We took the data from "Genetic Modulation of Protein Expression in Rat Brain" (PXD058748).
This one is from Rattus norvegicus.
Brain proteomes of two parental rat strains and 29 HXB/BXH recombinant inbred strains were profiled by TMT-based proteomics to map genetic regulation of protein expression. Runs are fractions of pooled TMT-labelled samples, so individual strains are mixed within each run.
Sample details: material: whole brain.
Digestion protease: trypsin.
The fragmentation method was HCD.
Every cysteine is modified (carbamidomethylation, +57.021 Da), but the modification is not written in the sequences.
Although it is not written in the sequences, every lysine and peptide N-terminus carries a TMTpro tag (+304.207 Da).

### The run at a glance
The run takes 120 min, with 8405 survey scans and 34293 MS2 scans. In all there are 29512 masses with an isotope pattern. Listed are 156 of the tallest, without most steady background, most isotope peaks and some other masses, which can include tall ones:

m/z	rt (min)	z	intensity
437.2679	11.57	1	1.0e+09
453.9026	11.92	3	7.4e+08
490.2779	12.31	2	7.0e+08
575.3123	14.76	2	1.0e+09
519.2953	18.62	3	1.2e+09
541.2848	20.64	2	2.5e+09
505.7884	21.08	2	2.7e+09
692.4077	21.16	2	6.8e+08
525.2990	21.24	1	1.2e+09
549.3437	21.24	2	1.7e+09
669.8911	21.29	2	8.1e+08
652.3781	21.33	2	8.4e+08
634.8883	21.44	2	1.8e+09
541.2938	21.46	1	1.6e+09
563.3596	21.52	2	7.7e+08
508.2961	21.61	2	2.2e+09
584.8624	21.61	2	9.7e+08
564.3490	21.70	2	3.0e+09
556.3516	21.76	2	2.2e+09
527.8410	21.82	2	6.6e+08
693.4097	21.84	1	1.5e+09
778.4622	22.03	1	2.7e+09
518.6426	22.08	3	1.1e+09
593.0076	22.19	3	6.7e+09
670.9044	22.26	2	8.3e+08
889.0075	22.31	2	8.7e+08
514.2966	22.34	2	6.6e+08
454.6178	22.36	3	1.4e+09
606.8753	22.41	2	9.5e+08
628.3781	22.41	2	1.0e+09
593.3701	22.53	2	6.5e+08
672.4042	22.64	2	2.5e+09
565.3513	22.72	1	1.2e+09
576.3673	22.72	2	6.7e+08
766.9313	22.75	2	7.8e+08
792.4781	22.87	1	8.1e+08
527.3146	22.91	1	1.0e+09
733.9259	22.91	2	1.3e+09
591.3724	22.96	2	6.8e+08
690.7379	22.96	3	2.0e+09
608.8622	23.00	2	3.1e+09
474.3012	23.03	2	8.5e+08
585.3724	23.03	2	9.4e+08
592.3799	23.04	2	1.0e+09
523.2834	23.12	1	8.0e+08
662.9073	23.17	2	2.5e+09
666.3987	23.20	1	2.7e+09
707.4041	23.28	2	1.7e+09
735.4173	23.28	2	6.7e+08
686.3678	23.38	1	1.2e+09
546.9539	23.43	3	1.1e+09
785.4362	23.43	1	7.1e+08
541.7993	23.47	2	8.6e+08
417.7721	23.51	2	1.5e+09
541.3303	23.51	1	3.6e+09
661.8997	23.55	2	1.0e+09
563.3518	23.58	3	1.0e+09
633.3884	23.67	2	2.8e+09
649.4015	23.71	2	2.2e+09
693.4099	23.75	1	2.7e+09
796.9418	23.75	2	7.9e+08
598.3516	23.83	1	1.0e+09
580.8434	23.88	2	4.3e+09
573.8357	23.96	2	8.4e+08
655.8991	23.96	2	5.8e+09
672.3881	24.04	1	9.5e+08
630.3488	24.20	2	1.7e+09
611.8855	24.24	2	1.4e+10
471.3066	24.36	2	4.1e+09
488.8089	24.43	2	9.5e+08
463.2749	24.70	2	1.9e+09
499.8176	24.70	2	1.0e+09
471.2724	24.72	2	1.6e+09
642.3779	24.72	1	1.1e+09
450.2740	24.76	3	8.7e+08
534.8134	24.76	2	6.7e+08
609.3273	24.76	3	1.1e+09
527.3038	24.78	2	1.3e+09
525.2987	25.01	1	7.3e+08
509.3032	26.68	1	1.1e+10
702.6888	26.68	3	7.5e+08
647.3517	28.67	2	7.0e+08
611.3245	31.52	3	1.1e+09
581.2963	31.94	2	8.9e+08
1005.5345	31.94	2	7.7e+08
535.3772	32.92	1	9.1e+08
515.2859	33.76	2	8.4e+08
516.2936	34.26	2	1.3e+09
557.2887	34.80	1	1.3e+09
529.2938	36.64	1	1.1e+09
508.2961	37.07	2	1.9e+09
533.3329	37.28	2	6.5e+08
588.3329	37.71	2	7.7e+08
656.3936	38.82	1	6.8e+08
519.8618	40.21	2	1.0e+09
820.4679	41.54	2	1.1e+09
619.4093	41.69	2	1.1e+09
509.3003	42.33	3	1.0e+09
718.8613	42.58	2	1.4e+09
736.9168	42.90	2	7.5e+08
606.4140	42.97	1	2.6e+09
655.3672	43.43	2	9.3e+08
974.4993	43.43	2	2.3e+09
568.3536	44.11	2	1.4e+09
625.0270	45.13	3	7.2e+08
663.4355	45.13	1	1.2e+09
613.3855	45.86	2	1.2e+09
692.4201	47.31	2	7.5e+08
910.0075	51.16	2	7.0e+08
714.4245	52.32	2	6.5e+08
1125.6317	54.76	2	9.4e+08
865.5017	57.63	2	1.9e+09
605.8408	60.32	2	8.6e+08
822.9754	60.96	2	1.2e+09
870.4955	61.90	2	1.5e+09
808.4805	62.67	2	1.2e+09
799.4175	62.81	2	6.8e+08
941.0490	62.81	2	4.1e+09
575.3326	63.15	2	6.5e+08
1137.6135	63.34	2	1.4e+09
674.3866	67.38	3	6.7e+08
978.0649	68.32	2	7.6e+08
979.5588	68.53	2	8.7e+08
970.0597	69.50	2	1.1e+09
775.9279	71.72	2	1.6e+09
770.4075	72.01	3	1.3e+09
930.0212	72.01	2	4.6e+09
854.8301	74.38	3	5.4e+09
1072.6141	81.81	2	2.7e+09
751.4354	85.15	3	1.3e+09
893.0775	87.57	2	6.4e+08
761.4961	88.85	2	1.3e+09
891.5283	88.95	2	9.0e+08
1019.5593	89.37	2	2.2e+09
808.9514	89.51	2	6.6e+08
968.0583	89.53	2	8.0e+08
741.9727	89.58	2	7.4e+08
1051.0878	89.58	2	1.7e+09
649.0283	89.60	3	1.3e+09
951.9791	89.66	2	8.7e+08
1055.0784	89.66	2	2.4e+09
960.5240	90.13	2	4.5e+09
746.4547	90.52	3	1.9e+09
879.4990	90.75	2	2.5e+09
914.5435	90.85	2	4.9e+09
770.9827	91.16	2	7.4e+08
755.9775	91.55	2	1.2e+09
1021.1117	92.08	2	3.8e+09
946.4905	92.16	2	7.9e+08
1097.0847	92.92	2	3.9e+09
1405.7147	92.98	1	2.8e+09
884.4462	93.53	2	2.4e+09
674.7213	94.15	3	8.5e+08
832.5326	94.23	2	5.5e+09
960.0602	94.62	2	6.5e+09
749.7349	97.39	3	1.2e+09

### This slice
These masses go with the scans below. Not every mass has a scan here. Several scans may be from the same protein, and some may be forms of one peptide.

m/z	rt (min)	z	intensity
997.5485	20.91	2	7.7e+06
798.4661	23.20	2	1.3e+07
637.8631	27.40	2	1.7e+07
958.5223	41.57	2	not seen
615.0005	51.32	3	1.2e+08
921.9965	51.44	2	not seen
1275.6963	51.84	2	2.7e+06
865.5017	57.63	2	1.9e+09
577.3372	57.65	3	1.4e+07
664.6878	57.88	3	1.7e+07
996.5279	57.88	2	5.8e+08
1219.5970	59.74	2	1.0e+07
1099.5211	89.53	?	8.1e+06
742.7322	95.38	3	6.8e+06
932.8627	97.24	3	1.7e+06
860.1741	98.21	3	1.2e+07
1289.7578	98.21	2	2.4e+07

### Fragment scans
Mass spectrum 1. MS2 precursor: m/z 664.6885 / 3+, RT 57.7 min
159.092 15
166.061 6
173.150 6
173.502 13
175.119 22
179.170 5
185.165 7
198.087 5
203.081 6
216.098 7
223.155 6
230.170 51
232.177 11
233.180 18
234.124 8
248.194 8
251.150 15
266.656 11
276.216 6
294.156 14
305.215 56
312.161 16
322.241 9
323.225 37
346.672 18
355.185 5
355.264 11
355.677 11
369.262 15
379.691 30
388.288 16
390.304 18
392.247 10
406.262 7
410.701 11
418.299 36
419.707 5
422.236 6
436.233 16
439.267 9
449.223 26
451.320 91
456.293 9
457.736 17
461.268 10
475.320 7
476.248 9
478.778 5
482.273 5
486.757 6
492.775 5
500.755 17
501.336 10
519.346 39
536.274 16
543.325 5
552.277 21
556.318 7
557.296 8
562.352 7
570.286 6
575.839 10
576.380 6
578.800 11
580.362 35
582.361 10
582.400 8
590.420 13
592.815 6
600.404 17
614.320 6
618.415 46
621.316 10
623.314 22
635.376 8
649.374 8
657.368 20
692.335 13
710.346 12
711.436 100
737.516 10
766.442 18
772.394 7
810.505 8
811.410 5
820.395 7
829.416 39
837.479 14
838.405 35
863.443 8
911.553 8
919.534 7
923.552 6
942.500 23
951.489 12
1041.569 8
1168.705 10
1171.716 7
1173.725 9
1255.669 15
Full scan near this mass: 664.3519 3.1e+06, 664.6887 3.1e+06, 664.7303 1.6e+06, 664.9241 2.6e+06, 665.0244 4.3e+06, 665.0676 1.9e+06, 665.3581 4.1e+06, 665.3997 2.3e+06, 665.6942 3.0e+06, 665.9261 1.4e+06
Peptide: SCASQLVLGDNSPALR, secure
Protein: Aspartate aminotransferase, cytoplasmic (Got1, P13221)
Fragment annotation:
- 175.119: y1
- 456.293: y4
- 543.325: y5
- 657.368: y6
- 772.394: y7
- 829.416: y8
- 942.500: y9
- 1041.569: y10
- 392.247: b1
- 552.277: b2
- 623.314: b3
- 710.346: b4
- 838.405: b5
- 951.489: b6
- 439.267: y4-NH3
- 811.410: y8-H2O
- 692.335: b4-H2O
- 820.395: b5-H2O
- 305.215: tag ion

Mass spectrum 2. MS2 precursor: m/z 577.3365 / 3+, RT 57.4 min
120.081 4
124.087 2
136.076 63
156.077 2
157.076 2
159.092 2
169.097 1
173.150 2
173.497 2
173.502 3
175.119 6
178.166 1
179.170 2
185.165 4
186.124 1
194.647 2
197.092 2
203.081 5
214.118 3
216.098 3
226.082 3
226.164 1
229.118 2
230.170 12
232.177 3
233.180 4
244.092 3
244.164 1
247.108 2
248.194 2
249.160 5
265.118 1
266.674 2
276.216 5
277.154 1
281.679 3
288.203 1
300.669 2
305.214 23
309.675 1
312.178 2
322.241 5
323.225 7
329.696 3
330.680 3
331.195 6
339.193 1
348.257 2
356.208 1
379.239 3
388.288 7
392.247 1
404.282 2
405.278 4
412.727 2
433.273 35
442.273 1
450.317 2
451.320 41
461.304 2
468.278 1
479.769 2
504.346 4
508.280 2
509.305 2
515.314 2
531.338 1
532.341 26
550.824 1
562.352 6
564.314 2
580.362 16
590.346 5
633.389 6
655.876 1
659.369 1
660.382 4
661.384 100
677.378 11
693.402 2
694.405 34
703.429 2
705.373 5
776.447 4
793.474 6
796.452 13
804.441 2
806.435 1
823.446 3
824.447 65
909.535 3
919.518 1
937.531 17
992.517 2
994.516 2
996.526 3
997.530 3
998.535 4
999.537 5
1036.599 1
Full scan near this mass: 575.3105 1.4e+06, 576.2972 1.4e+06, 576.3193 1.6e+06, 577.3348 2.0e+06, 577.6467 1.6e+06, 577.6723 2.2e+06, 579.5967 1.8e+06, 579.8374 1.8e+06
Peptide: QVEYLVNEK, secure
Protein: Aspartate aminotransferase, cytoplasmic (Got1, P13221)
Fragment annotation:
- 451.320: y1
- 226.164: y1^2+
- 580.362: y2
- 694.405: y3
- 793.474: y4
- 433.273: b1
- 532.341: b2
- 661.384: b3
- 824.447: b4
- 937.531: b5
- 1036.599: b6
- 562.352: y2-H2O
- 281.679: y2-H2O^2+
- 677.378: y3-NH3
- 339.193: y3-NH3^2+
- 776.447: y4-NH3
- 515.314: b2-NH3
- 806.435: b4-H2O
- 919.518: b5-H2O
- 405.278: a1
- 504.346: a2
- 633.389: a3
- 796.452: a4
- 909.535: a5
- 186.124: int(VN-CO)
- 214.118: int(VN)
- 216.098: int(NE-CO)
- 226.082: int(NE-H2O)
- 229.118: int(VE)
- 244.092: int(NE)
- 249.160: int(YL-CO)
- 277.154: int(YL)
- 136.076: Imm-Y
- 305.214: tag ion

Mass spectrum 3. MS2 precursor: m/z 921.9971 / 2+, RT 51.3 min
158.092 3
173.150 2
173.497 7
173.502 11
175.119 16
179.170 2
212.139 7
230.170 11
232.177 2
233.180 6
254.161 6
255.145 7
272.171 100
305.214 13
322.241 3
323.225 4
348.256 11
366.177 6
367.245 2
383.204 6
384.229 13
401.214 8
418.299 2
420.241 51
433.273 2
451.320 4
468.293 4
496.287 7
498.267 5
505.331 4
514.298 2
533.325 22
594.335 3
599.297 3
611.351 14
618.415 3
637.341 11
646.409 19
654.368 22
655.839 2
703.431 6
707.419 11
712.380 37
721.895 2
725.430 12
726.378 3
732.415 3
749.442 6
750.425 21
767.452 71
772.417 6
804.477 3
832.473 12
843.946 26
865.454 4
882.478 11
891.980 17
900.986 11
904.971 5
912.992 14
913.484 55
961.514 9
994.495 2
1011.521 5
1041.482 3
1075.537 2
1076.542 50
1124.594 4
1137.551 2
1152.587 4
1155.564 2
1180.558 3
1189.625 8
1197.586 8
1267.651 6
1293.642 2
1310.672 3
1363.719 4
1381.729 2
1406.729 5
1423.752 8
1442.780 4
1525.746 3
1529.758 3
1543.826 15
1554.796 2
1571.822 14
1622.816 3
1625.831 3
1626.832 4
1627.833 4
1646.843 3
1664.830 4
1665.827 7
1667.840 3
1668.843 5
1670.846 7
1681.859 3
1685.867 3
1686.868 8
Peptide: DLLGEEDIPREPR, secure
Protein: Disks large homolog 4 (Dlg4, P31016)
Fragment annotation:
- 175.119: y1
- 272.171: y2
- 401.214: y3
- 654.368: y5
- 767.452: y6
- 384.229: y6^2+
- 882.478: y7
- 1011.521: y8
- 1197.586: y10
- 599.297: y10^2+
- 1310.672: y11
- 655.839: y11^2+
- 1423.752: y12
- 712.380: y12^2+
- 420.241: b1
- 533.325: b2
- 646.409: b3
- 703.431: b4
- 832.473: b5
- 961.514: b6
- 1076.542: b7
- 1189.625: b8
- 1442.780: b10
- 721.895: b10^2+
- 1571.822: b11
- 158.092: y1-NH3
- 254.161: y2-H2O
- 255.145: y2-NH3
- 383.204: y3-H2O
- 637.341: y5-NH3
- 749.442: y6-H2O
- 750.425: y6-NH3
- 865.454: y7-NH3
- 994.495: y8-NH3
- 1180.558: y10-NH3
- 1293.642: y11-NH3
- 1406.729: y12-NH3
- 1554.796: b11-NH3
- 505.331: a2
- 618.415: a3
- 804.477: a5
- 1543.826: a11
- 912.992: precursor-H2O^2+
- 913.484: precursor-NH3^2+
- 367.245: int(IPR)
- 496.287: int(IPRE)
- 305.214: tag ion

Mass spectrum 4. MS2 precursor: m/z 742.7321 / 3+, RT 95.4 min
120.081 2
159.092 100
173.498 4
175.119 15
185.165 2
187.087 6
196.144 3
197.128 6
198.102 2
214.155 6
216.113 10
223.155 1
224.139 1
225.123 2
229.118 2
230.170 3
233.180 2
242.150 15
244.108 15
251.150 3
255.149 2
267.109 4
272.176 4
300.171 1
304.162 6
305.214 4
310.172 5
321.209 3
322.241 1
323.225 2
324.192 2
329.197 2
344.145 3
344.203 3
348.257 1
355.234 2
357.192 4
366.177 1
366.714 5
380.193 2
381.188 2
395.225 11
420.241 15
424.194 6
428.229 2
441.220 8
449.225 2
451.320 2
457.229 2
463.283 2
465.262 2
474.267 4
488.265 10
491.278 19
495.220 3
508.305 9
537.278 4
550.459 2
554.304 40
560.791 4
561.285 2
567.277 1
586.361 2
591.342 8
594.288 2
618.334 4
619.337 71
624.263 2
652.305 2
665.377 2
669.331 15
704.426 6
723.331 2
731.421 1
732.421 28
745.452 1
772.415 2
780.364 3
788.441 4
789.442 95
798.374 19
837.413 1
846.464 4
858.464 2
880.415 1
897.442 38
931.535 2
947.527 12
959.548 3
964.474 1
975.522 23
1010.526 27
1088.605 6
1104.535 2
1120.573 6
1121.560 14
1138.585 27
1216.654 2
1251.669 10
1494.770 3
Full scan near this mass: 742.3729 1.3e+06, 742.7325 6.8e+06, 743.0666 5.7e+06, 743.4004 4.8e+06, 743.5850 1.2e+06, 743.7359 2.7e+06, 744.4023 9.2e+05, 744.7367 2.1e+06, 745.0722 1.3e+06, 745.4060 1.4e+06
Peptide: DAQIGWIQIVEDLHER, secure
Protein: Rab3 GTPase-activating protein non-catalytic subunit (Rab3gap2, Q5U1Z0)
Fragment annotation:
- 175.119: y1
- 304.162: y2
- 441.220: y3
- 554.304: y4
- 669.331: y5
- 798.374: y6
- 897.442: y7
- 449.225: y7^2+
- 1010.526: y8
- 1138.585: y9
- 1251.669: y10
- 1494.770: y12
- 420.241: b1
- 491.278: b2
- 619.337: b3
- 732.421: b4
- 789.442: b5
- 975.522: b6
- 1088.605: b7
- 1216.654: b8
- 424.194: y3-NH3
- 537.278: y4-NH3
- 652.305: y5-NH3
- 780.364: y6-H2O
- 880.415: y7-NH3
- 1120.573: y9-H2O
- 1121.560: y9-NH3
- 560.791: y9-H2O^2+
- 561.285: y9-NH3^2+
- 772.415: b5-NH3
- 463.283: a2
- 591.342: a3
- 704.426: a4
- 947.527: a6
- 214.155: int(QI-CO)
- 216.113: int(GW-CO)
- 223.155: int(LH-CO)
- 229.118: int(VE)
- 242.150: int(QI)
- 244.108: int(GW)
- 251.150: int(LH)
- 267.109: int(HE)
- 272.176: int(WI-CO)
- 300.171: int(WI)
- 344.145: int(VED)
- 355.234: int(IQI)
- 357.192: int(IGW)
- 366.177: int(DLH)
- 380.193: int(LHE)
- 428.229: int(WIQ)
- 457.229: int(IVED)
- 495.220: int(EDLH)
- 159.092: Imm-W
- 305.214: tag ion

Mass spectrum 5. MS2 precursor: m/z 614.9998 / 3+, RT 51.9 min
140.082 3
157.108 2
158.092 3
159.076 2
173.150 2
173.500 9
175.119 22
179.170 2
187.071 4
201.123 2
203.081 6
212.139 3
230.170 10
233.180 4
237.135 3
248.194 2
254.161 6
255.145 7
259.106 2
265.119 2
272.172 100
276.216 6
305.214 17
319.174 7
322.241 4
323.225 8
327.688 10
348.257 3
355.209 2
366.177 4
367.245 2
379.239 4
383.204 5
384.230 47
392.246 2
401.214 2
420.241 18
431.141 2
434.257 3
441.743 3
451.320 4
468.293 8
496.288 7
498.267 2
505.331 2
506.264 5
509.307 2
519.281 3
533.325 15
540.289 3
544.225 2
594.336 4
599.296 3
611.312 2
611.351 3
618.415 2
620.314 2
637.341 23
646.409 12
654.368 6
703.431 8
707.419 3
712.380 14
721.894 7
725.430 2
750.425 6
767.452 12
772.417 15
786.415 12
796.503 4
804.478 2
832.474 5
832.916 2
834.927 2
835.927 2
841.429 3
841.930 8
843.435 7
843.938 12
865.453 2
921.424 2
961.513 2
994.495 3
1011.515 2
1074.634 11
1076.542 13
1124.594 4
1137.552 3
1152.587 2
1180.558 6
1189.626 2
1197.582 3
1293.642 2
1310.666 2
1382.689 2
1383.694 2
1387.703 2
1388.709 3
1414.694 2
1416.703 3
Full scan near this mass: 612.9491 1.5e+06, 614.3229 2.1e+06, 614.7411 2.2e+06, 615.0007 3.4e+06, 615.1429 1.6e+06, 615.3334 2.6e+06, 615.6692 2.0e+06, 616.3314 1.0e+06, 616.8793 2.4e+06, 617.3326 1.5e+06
Same neutral mass as scan 3, in a different charge state. The peaks in common include scan 3's y5, y6, y6^2+, y8, y10, y10^2+, y11 and y12^2+.
Peptide: DLLGEEDIPREPR, secure
Protein: Disks large homolog 4 (Dlg4, P31016)
Fragment annotation:
- 175.119: y1
- 272.172: y2
- 401.214: y3
- 654.368: y5
- 327.688: y5^2+
- 767.452: y6
- 384.230: y6^2+
- 441.743: y7^2+
- 1011.515: y8
- 506.264: y8^2+
- 1197.582: y10
- 599.296: y10^2+
- 1310.666: y11
- 712.380: y12^2+
- 420.241: b1
- 533.325: b2
- 646.409: b3
- 703.431: b4
- 832.474: b5
- 961.513: b6
- 1076.542: b7
- 1189.626: b8
- 721.894: b10^2+
- 786.415: b11^2+
- 157.108: y1-H2O
- 158.092: y1-NH3
- 254.161: y2-H2O
- 255.145: y2-NH3
- 383.204: y3-H2O
- 540.289: y4-NH3
- 637.341: y5-NH3
- 319.174: y5-NH3^2+
- 750.425: y6-NH3
- 865.453: y7-NH3
- 994.495: y8-NH3
- 1180.558: y10-NH3
- 1293.642: y11-NH3
- 392.246: a1
- 505.331: a2
- 618.415: a3
- 804.478: a5
- 159.076: int(GE-CO)
- 187.071: int(GE)
- 367.245: int(IPR)
- 431.141: int(GEED)
- 496.288: int(IPRE)
- 305.214: tag ion

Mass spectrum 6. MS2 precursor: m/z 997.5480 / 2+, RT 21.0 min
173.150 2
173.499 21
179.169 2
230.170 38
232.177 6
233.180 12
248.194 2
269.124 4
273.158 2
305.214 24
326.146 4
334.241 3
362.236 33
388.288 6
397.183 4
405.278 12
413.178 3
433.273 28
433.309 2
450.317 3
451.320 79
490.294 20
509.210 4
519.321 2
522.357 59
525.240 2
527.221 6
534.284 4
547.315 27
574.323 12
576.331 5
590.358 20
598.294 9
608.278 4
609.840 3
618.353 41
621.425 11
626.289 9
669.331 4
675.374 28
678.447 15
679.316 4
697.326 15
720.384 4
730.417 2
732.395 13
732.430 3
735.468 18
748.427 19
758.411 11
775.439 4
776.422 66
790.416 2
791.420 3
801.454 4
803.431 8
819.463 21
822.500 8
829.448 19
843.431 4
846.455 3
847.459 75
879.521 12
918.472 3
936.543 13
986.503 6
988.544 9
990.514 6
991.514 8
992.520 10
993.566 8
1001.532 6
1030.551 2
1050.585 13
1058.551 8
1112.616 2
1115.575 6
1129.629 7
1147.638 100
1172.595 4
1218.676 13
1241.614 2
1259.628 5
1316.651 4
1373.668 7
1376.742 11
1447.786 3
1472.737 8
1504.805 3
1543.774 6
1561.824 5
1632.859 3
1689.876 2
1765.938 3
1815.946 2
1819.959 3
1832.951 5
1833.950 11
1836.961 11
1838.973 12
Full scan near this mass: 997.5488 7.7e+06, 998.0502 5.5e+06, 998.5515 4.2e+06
Peptide: GAGGAGTAPGGGGSGGVAK, secure
Protein: Src homology 2 domain containing F (Shf, F1M4K0)
Fragment annotation:
- 451.320: y1
- 522.357: y2
- 621.425: y3
- 678.447: y4
- 735.468: y5
- 822.500: y6
- 879.521: y7
- 936.543: y8
- 993.566: y9
- 1050.585: y10
- 1147.638: y11
- 574.323: y11^2+
- 1218.676: y12
- 609.840: y12^2+
- 1376.742: y14
- 1447.786: y15
- 1504.805: y16
- 1561.824: y17
- 1632.859: y18
- 362.236: b1
- 433.273: b2
- 490.294: b3
- 547.315: b4
- 618.353: b5
- 675.374: b6
- 776.422: b7
- 847.459: b8
- 1001.532: b10
- 1058.551: b11
- 1115.575: b12
- 1172.595: b13
- 1259.628: b14
- 1316.651: b15
- 1373.668: b16
- 1472.737: b17
- 1543.774: b18
- 433.309: y1-H2O
- 1129.629: y11-H2O
- 758.411: b7-H2O
- 829.448: b8-H2O
- 1241.614: b14-H2O
- 334.241: a1
- 405.278: a2
- 519.321: a4
- 590.358: a5
- 748.427: a7
- 819.463: a8
- 988.544: precursor-H2O^2+
- 269.124: int(PGGG)
- 326.146: int(PGGGG)
- 413.178: int(PGGGGS)
- 305.214: tag ion

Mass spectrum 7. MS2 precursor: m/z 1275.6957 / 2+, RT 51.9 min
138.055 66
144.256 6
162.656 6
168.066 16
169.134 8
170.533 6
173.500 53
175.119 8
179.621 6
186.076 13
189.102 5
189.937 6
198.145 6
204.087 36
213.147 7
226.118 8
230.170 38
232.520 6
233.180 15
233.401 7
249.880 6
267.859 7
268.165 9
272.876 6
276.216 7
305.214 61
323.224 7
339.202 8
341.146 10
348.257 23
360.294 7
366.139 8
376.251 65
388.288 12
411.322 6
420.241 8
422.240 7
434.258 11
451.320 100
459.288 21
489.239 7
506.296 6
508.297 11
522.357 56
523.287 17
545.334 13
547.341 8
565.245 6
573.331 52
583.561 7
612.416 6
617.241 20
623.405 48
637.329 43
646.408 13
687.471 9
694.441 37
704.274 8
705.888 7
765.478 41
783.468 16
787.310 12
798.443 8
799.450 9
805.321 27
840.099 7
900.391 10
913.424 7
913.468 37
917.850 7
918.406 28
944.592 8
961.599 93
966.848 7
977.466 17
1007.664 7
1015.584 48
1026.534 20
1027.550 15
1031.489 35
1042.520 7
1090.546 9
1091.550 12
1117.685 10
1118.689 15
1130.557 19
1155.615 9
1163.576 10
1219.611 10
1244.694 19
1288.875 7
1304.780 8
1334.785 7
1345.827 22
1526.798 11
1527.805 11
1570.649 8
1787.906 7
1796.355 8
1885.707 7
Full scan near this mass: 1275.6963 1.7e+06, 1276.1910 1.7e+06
Peptide: AM[Oxidation]NPQDLQNTGVPVAATAK, secure
Protein: Rab3 GTPase-activating protein non-catalytic subunit (Rab3gap2, Q5U1Z0)
Fragment annotation:
- 451.320: y1
- 522.357: y2
- 623.405: y3
- 694.441: y4
- 765.478: y5
- 961.599: y7
- 1117.685: y9
- 376.251: b1
- 523.287: b2
- 637.329: b3
- 977.466: b6
- 1090.546: b7
- 459.288: b2-CH4SO
- 573.331: b3-CH4SO
- 798.443: b5-CH4SO
- 913.468: b6-CH4SO
- 348.257: a1
- 268.165: int(PVA)
- 339.202: int(PVAA)
- 341.146: int(PQD)
- 305.214: tag ion
- 1091.550: b7 13C

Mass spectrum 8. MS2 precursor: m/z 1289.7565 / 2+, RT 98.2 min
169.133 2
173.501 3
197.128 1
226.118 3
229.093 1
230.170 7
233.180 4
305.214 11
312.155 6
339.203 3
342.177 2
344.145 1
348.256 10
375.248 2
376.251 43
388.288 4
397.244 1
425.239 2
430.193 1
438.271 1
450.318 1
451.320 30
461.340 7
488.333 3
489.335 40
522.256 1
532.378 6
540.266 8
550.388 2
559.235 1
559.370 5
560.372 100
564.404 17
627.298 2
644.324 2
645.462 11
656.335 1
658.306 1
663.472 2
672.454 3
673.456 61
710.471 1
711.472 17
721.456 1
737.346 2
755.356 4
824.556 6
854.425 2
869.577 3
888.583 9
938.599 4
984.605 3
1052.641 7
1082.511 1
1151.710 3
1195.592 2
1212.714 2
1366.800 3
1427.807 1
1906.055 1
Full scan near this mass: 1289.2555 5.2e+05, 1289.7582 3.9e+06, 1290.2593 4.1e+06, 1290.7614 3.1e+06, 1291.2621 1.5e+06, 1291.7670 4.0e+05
Peptide: AIAIPVDLDSQVNNLFLK, secure
Protein: Inositol 1,4,5-trisphosphate-gated calcium channel ITPR1 (Itpr1, P29994)
Fragment annotation:
- 451.320: y1
- 564.404: y2
- 711.472: y3
- 824.556: y4
- 938.599: y5
- 1052.641: y6
- 1151.710: y7
- 1366.800: y9
- 1906.055: y14
- 376.251: b1
- 489.335: b2
- 560.372: b3
- 673.456: b4
- 869.577: b6
- 984.605: b7
- 1212.714: b9
- 1427.807: b11
- 348.256: a1
- 461.340: a2
- 532.378: a3
- 645.462: a4
- 169.133: int(PV-CO)
- 197.128: int(PV)
- 229.093: int(NN)
- 312.155: int(PVD)
- 342.177: int(QVN)
- 344.145: int(DLD)
- 425.239: int(IPVD)
- 430.193: int(DSQV)
- 540.266: int(PVDLD)
- 627.298: int(PVDLDS)
- 305.214: tag ion

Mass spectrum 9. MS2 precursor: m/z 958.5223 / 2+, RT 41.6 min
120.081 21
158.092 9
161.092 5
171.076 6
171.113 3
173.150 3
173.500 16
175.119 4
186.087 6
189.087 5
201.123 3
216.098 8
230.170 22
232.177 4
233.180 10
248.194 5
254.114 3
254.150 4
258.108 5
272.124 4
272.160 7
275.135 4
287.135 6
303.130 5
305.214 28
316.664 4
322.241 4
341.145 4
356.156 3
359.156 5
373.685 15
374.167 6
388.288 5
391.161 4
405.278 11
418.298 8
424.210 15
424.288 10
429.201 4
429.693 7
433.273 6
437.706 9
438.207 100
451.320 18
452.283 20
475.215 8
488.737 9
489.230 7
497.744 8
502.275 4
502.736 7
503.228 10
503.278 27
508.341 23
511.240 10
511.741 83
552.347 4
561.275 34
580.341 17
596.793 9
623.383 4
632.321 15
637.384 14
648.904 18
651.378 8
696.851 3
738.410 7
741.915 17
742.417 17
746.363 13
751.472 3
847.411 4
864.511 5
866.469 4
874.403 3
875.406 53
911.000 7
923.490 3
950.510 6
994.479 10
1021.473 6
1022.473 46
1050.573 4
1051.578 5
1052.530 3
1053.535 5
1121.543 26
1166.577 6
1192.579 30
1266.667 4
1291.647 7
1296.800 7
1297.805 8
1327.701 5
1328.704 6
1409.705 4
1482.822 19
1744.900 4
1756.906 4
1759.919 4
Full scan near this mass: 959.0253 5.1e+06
Peptide: FQASQGENLEGK, secure
Protein: Pogo transposable element derived with ZNF domain (Pogz, A0ABK0LDR4)
Fragment annotation:
- 451.320: y1
- 508.341: y2
- 637.384: y3
- 864.511: y5
- 1050.573: y7
- 452.283: b1
- 580.341: b2
- 651.378: b3
- 738.410: b4
- 866.469: b5
- 923.490: b6
- 1052.530: b7
- 1166.577: b8
- 424.288: a1
- 552.347: a2
- 623.383: a3
- 120.081: Imm-F
- 305.214: tag ion
- 1051.578: y7 13C

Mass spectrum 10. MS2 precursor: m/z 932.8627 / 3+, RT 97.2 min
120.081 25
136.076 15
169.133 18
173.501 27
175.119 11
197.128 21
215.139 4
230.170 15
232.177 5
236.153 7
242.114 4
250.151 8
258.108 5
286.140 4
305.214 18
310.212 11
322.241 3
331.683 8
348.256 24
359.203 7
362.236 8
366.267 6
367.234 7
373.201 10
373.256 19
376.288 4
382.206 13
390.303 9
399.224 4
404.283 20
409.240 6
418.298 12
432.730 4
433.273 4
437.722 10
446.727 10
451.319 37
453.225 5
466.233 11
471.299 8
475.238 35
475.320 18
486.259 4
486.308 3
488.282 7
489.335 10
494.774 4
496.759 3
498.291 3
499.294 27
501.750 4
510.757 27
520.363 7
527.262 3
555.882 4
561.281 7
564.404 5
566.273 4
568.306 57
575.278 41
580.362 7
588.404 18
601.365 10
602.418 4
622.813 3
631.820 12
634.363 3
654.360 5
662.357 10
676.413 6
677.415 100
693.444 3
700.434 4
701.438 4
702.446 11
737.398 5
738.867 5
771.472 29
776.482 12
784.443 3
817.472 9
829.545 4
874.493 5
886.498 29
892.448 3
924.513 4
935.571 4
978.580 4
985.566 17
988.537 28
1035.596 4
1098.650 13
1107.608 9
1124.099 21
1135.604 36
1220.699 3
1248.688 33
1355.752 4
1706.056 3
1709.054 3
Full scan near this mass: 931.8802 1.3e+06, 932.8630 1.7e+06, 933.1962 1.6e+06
Peptide: VALNDGNFIPVLGFGTTVPEK, secure
Protein: 3-alpha-hydroxysteroid dehydrogenase (Akr1c9, P23457)
Fragment annotation:
- 451.319: y1
- 580.362: y2
- 677.415: y3
- 776.482: y4
- 978.580: y6
- 1035.596: y7
- 404.283: b1
- 475.320: b2
- 588.404: b3
- 702.446: b4
- 817.472: b5
- 874.493: b6
- 988.537: b7
- 1135.604: b8
- 1248.688: b9
- 376.288: a1
- 1107.608: a8
- 1220.699: a9
- 310.212: int(IPV)
- 367.234: int(PVLG)
- 399.224: int(TTVP)
- 120.081: Imm-F
- 305.214: tag ion

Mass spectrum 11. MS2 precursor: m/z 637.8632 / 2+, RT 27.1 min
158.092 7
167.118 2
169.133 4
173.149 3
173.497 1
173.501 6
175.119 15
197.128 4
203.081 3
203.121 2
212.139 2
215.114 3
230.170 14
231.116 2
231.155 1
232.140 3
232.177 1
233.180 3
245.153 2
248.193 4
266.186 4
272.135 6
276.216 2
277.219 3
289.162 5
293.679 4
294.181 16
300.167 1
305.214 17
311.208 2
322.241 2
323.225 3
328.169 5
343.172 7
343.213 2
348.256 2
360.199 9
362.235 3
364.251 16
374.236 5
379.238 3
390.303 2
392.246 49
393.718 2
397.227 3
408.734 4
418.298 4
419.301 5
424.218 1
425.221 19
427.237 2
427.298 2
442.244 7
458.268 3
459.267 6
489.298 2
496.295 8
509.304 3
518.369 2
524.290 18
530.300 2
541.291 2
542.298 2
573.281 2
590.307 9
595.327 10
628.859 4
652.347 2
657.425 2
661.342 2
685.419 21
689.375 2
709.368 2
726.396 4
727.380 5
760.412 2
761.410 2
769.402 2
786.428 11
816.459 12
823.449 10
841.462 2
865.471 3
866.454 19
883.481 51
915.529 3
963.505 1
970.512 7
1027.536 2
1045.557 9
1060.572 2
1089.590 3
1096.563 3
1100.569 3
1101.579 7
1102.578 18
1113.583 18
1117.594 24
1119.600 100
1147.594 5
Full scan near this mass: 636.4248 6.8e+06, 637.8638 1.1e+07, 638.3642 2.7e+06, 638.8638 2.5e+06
Peptide: SPPVMVAGGR, secure
Protein: Flotillin-1 (Flot1, Q9Z1E1)
Fragment annotation:
- 175.119: y1
- 232.140: y2
- 289.162: y3
- 360.199: y4
- 459.267: y5
- 590.307: y6
- 689.375: y7
- 786.428: y8
- 393.718: y8^2+
- 883.481: y9
- 442.244: y9^2+
- 392.246: b1
- 489.298: b2
- 685.419: b4
- 816.459: b5
- 915.529: b6
- 158.092: y1-NH3
- 215.114: y2-NH3
- 272.135: y3-NH3
- 343.172: y4-NH3
- 573.281: y6-NH3
- 769.402: y8-NH3
- 866.454: y9-NH3
- 364.251: a1
- 657.425: a4
- 628.859: precursor-H2O^2+
- 294.181: int(PPV)
- 328.169: int(PVM)
- 425.221: int(PPVM)
- 427.237: int(PVMV)
- 524.290: int(PPVMV)
- 595.327: int(PPVMVA)
- 305.214: tag ion

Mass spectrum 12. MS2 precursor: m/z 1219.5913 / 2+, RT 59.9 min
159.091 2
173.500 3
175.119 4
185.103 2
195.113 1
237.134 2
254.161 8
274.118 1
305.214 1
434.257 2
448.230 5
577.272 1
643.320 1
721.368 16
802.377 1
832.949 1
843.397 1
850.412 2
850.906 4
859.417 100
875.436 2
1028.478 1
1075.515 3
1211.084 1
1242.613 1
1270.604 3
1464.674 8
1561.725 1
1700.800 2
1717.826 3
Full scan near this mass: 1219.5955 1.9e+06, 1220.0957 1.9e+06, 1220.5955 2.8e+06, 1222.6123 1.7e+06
Peptide: EATDPRPYEAENAIESWR, probable
Protein: F-actin-capping protein subunit alpha-2 (Capza2, Q3T1K5)
Fragment annotation:
- 175.119: y1
- 448.230: y3
- 577.272: y4
- 875.436: y7
- 1075.515: y9
- 1464.674: y12
- 1717.826: y14
- 859.417: y14^2+
- 434.257: b1
- 721.368: b4
- 802.377: y13-NH3^2+
- 1700.800: y14-NH3
- 850.412: y14-H2O^2+
- 850.906: y14-NH3^2+
- 1211.084: precursor-NH3^2+
- 254.161: int(PR)
- 274.118: int(SW)
- 643.320: int(PRPYE)
- 159.091: Imm-W
- 305.214: tag ion

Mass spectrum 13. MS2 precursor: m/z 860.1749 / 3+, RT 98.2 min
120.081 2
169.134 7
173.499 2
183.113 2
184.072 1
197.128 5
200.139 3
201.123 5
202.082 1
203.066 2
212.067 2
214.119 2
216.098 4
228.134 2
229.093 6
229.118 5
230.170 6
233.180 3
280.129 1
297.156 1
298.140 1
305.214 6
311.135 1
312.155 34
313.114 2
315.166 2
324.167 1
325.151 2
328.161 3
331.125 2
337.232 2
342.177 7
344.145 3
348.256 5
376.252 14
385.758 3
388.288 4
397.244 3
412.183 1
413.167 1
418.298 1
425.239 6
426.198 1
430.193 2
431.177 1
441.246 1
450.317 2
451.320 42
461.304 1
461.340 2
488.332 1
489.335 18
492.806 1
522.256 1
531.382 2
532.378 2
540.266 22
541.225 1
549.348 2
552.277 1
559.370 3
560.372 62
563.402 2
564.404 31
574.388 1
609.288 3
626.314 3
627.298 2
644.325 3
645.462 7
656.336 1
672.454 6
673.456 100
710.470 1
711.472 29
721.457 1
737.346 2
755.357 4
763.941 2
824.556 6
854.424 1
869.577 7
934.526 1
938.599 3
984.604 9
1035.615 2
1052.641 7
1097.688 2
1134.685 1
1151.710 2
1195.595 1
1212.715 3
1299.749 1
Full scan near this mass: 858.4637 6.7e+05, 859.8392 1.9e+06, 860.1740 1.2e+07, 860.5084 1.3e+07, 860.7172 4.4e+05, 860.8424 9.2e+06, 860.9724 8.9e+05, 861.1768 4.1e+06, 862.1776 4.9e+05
Same neutral mass as scan 8, at another charge and at about the same time. The peaks in common include scan 8's b9, y1, y2, y3, y4, y5, y6 and y7.
Peptide: AIAIPVDLDSQVNNLFLK, secure
Protein: Inositol 1,4,5-trisphosphate-gated calcium channel ITPR1 (Itpr1, P29994)
Fragment annotation:
- 451.320: y1
- 564.404: y2
- 711.472: y3
- 824.556: y4
- 938.599: y5
- 1052.641: y6
- 1151.710: y7
- 376.252: b1
- 489.335: b2
- 560.372: b3
- 673.456: b4
- 869.577: b6
- 984.604: b7
- 1097.688: b8
- 1212.715: b9
- 1299.749: b10
- 1035.615: y6-NH3
- 1134.685: y7-NH3
- 348.256: a1
- 461.340: a2
- 532.378: a3
- 645.462: a4
- 169.134: int(PV-CO)
- 197.128: int(PV)
- 200.139: int(QV-CO)
- 201.123: int(DL-CO)
- 203.066: int(DS)
- 214.119: int(VN)
- 216.098: int(SQ)
- 228.134: int(QV)
- 229.093: int(NN)
- 229.118: int(DL)
- 297.156: int(SQV-H2O)
- 312.155: int(PVD)
- 313.114: int(DSQ-H2O)
- 315.166: int(SQV)
- 328.161: int(VNN)
- 331.125: int(DSQ)
- 342.177: int(QVN)
- 344.145: int(DLD)
- 425.239: int(IPVD)
- 430.193: int(DSQV)
- 431.177: int(DLDS)
- 441.246: int(VNNL)
- 540.266: int(PVDLD)
- 627.298: int(PVDLDS)
- 120.081: Imm-F
- 305.214: tag ion

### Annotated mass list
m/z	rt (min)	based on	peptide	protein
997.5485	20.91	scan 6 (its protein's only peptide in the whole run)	GAGGAGTAPGGGGSGGVAK	Shf (rests on one peptide)
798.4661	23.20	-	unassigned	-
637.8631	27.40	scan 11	SPPVMVAGGR	Flot1
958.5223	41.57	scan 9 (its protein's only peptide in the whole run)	FQASQGENLEGK	Pogz (rests on one peptide)
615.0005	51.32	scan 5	DLLGEEDIPREPR	Dlg4
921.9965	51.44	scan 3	DLLGEEDIPREPR	Dlg4
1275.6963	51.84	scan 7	AM[Oxidation]NPQDLQNTGVPVAATAK	Rab3gap2
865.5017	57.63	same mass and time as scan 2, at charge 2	QVEYLVNEK	Got1
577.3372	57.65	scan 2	QVEYLVNEK	Got1
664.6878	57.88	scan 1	SCASQLVLGDNSPALR	Got1
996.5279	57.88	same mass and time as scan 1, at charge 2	SCASQLVLGDNSPALR	Got1
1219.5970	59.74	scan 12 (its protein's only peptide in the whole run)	EATDPRPYEAENAIESWR	Capza2 (rests on one peptide)
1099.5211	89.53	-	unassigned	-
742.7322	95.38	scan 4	DAQIGWIQIVEDLHER	Rab3gap2
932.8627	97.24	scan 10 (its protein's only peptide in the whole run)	VALNDGNFIPVLGFGTTVPEK	Akr1c9 (rests on one peptide)
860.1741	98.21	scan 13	AIAIPVDLDSQVNNLFLK	Itpr1
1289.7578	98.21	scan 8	AIAIPVDLDSQVNNLFLK	Itpr1

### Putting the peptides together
- Scans 1 and 2: 2 peptides of Aspartate aminotransferase, cytoplasmic (Got1, P13221). These scans cover residues 82-97 and 370-378 of its 413 residues.
- Scans 4 and 7: 2 peptides of Rab3 GTPase-activating protein non-catalytic subunit (Rab3gap2, Q5U1Z0). These scans cover residues 425-440 and 1336-1354 of its 1386 residues.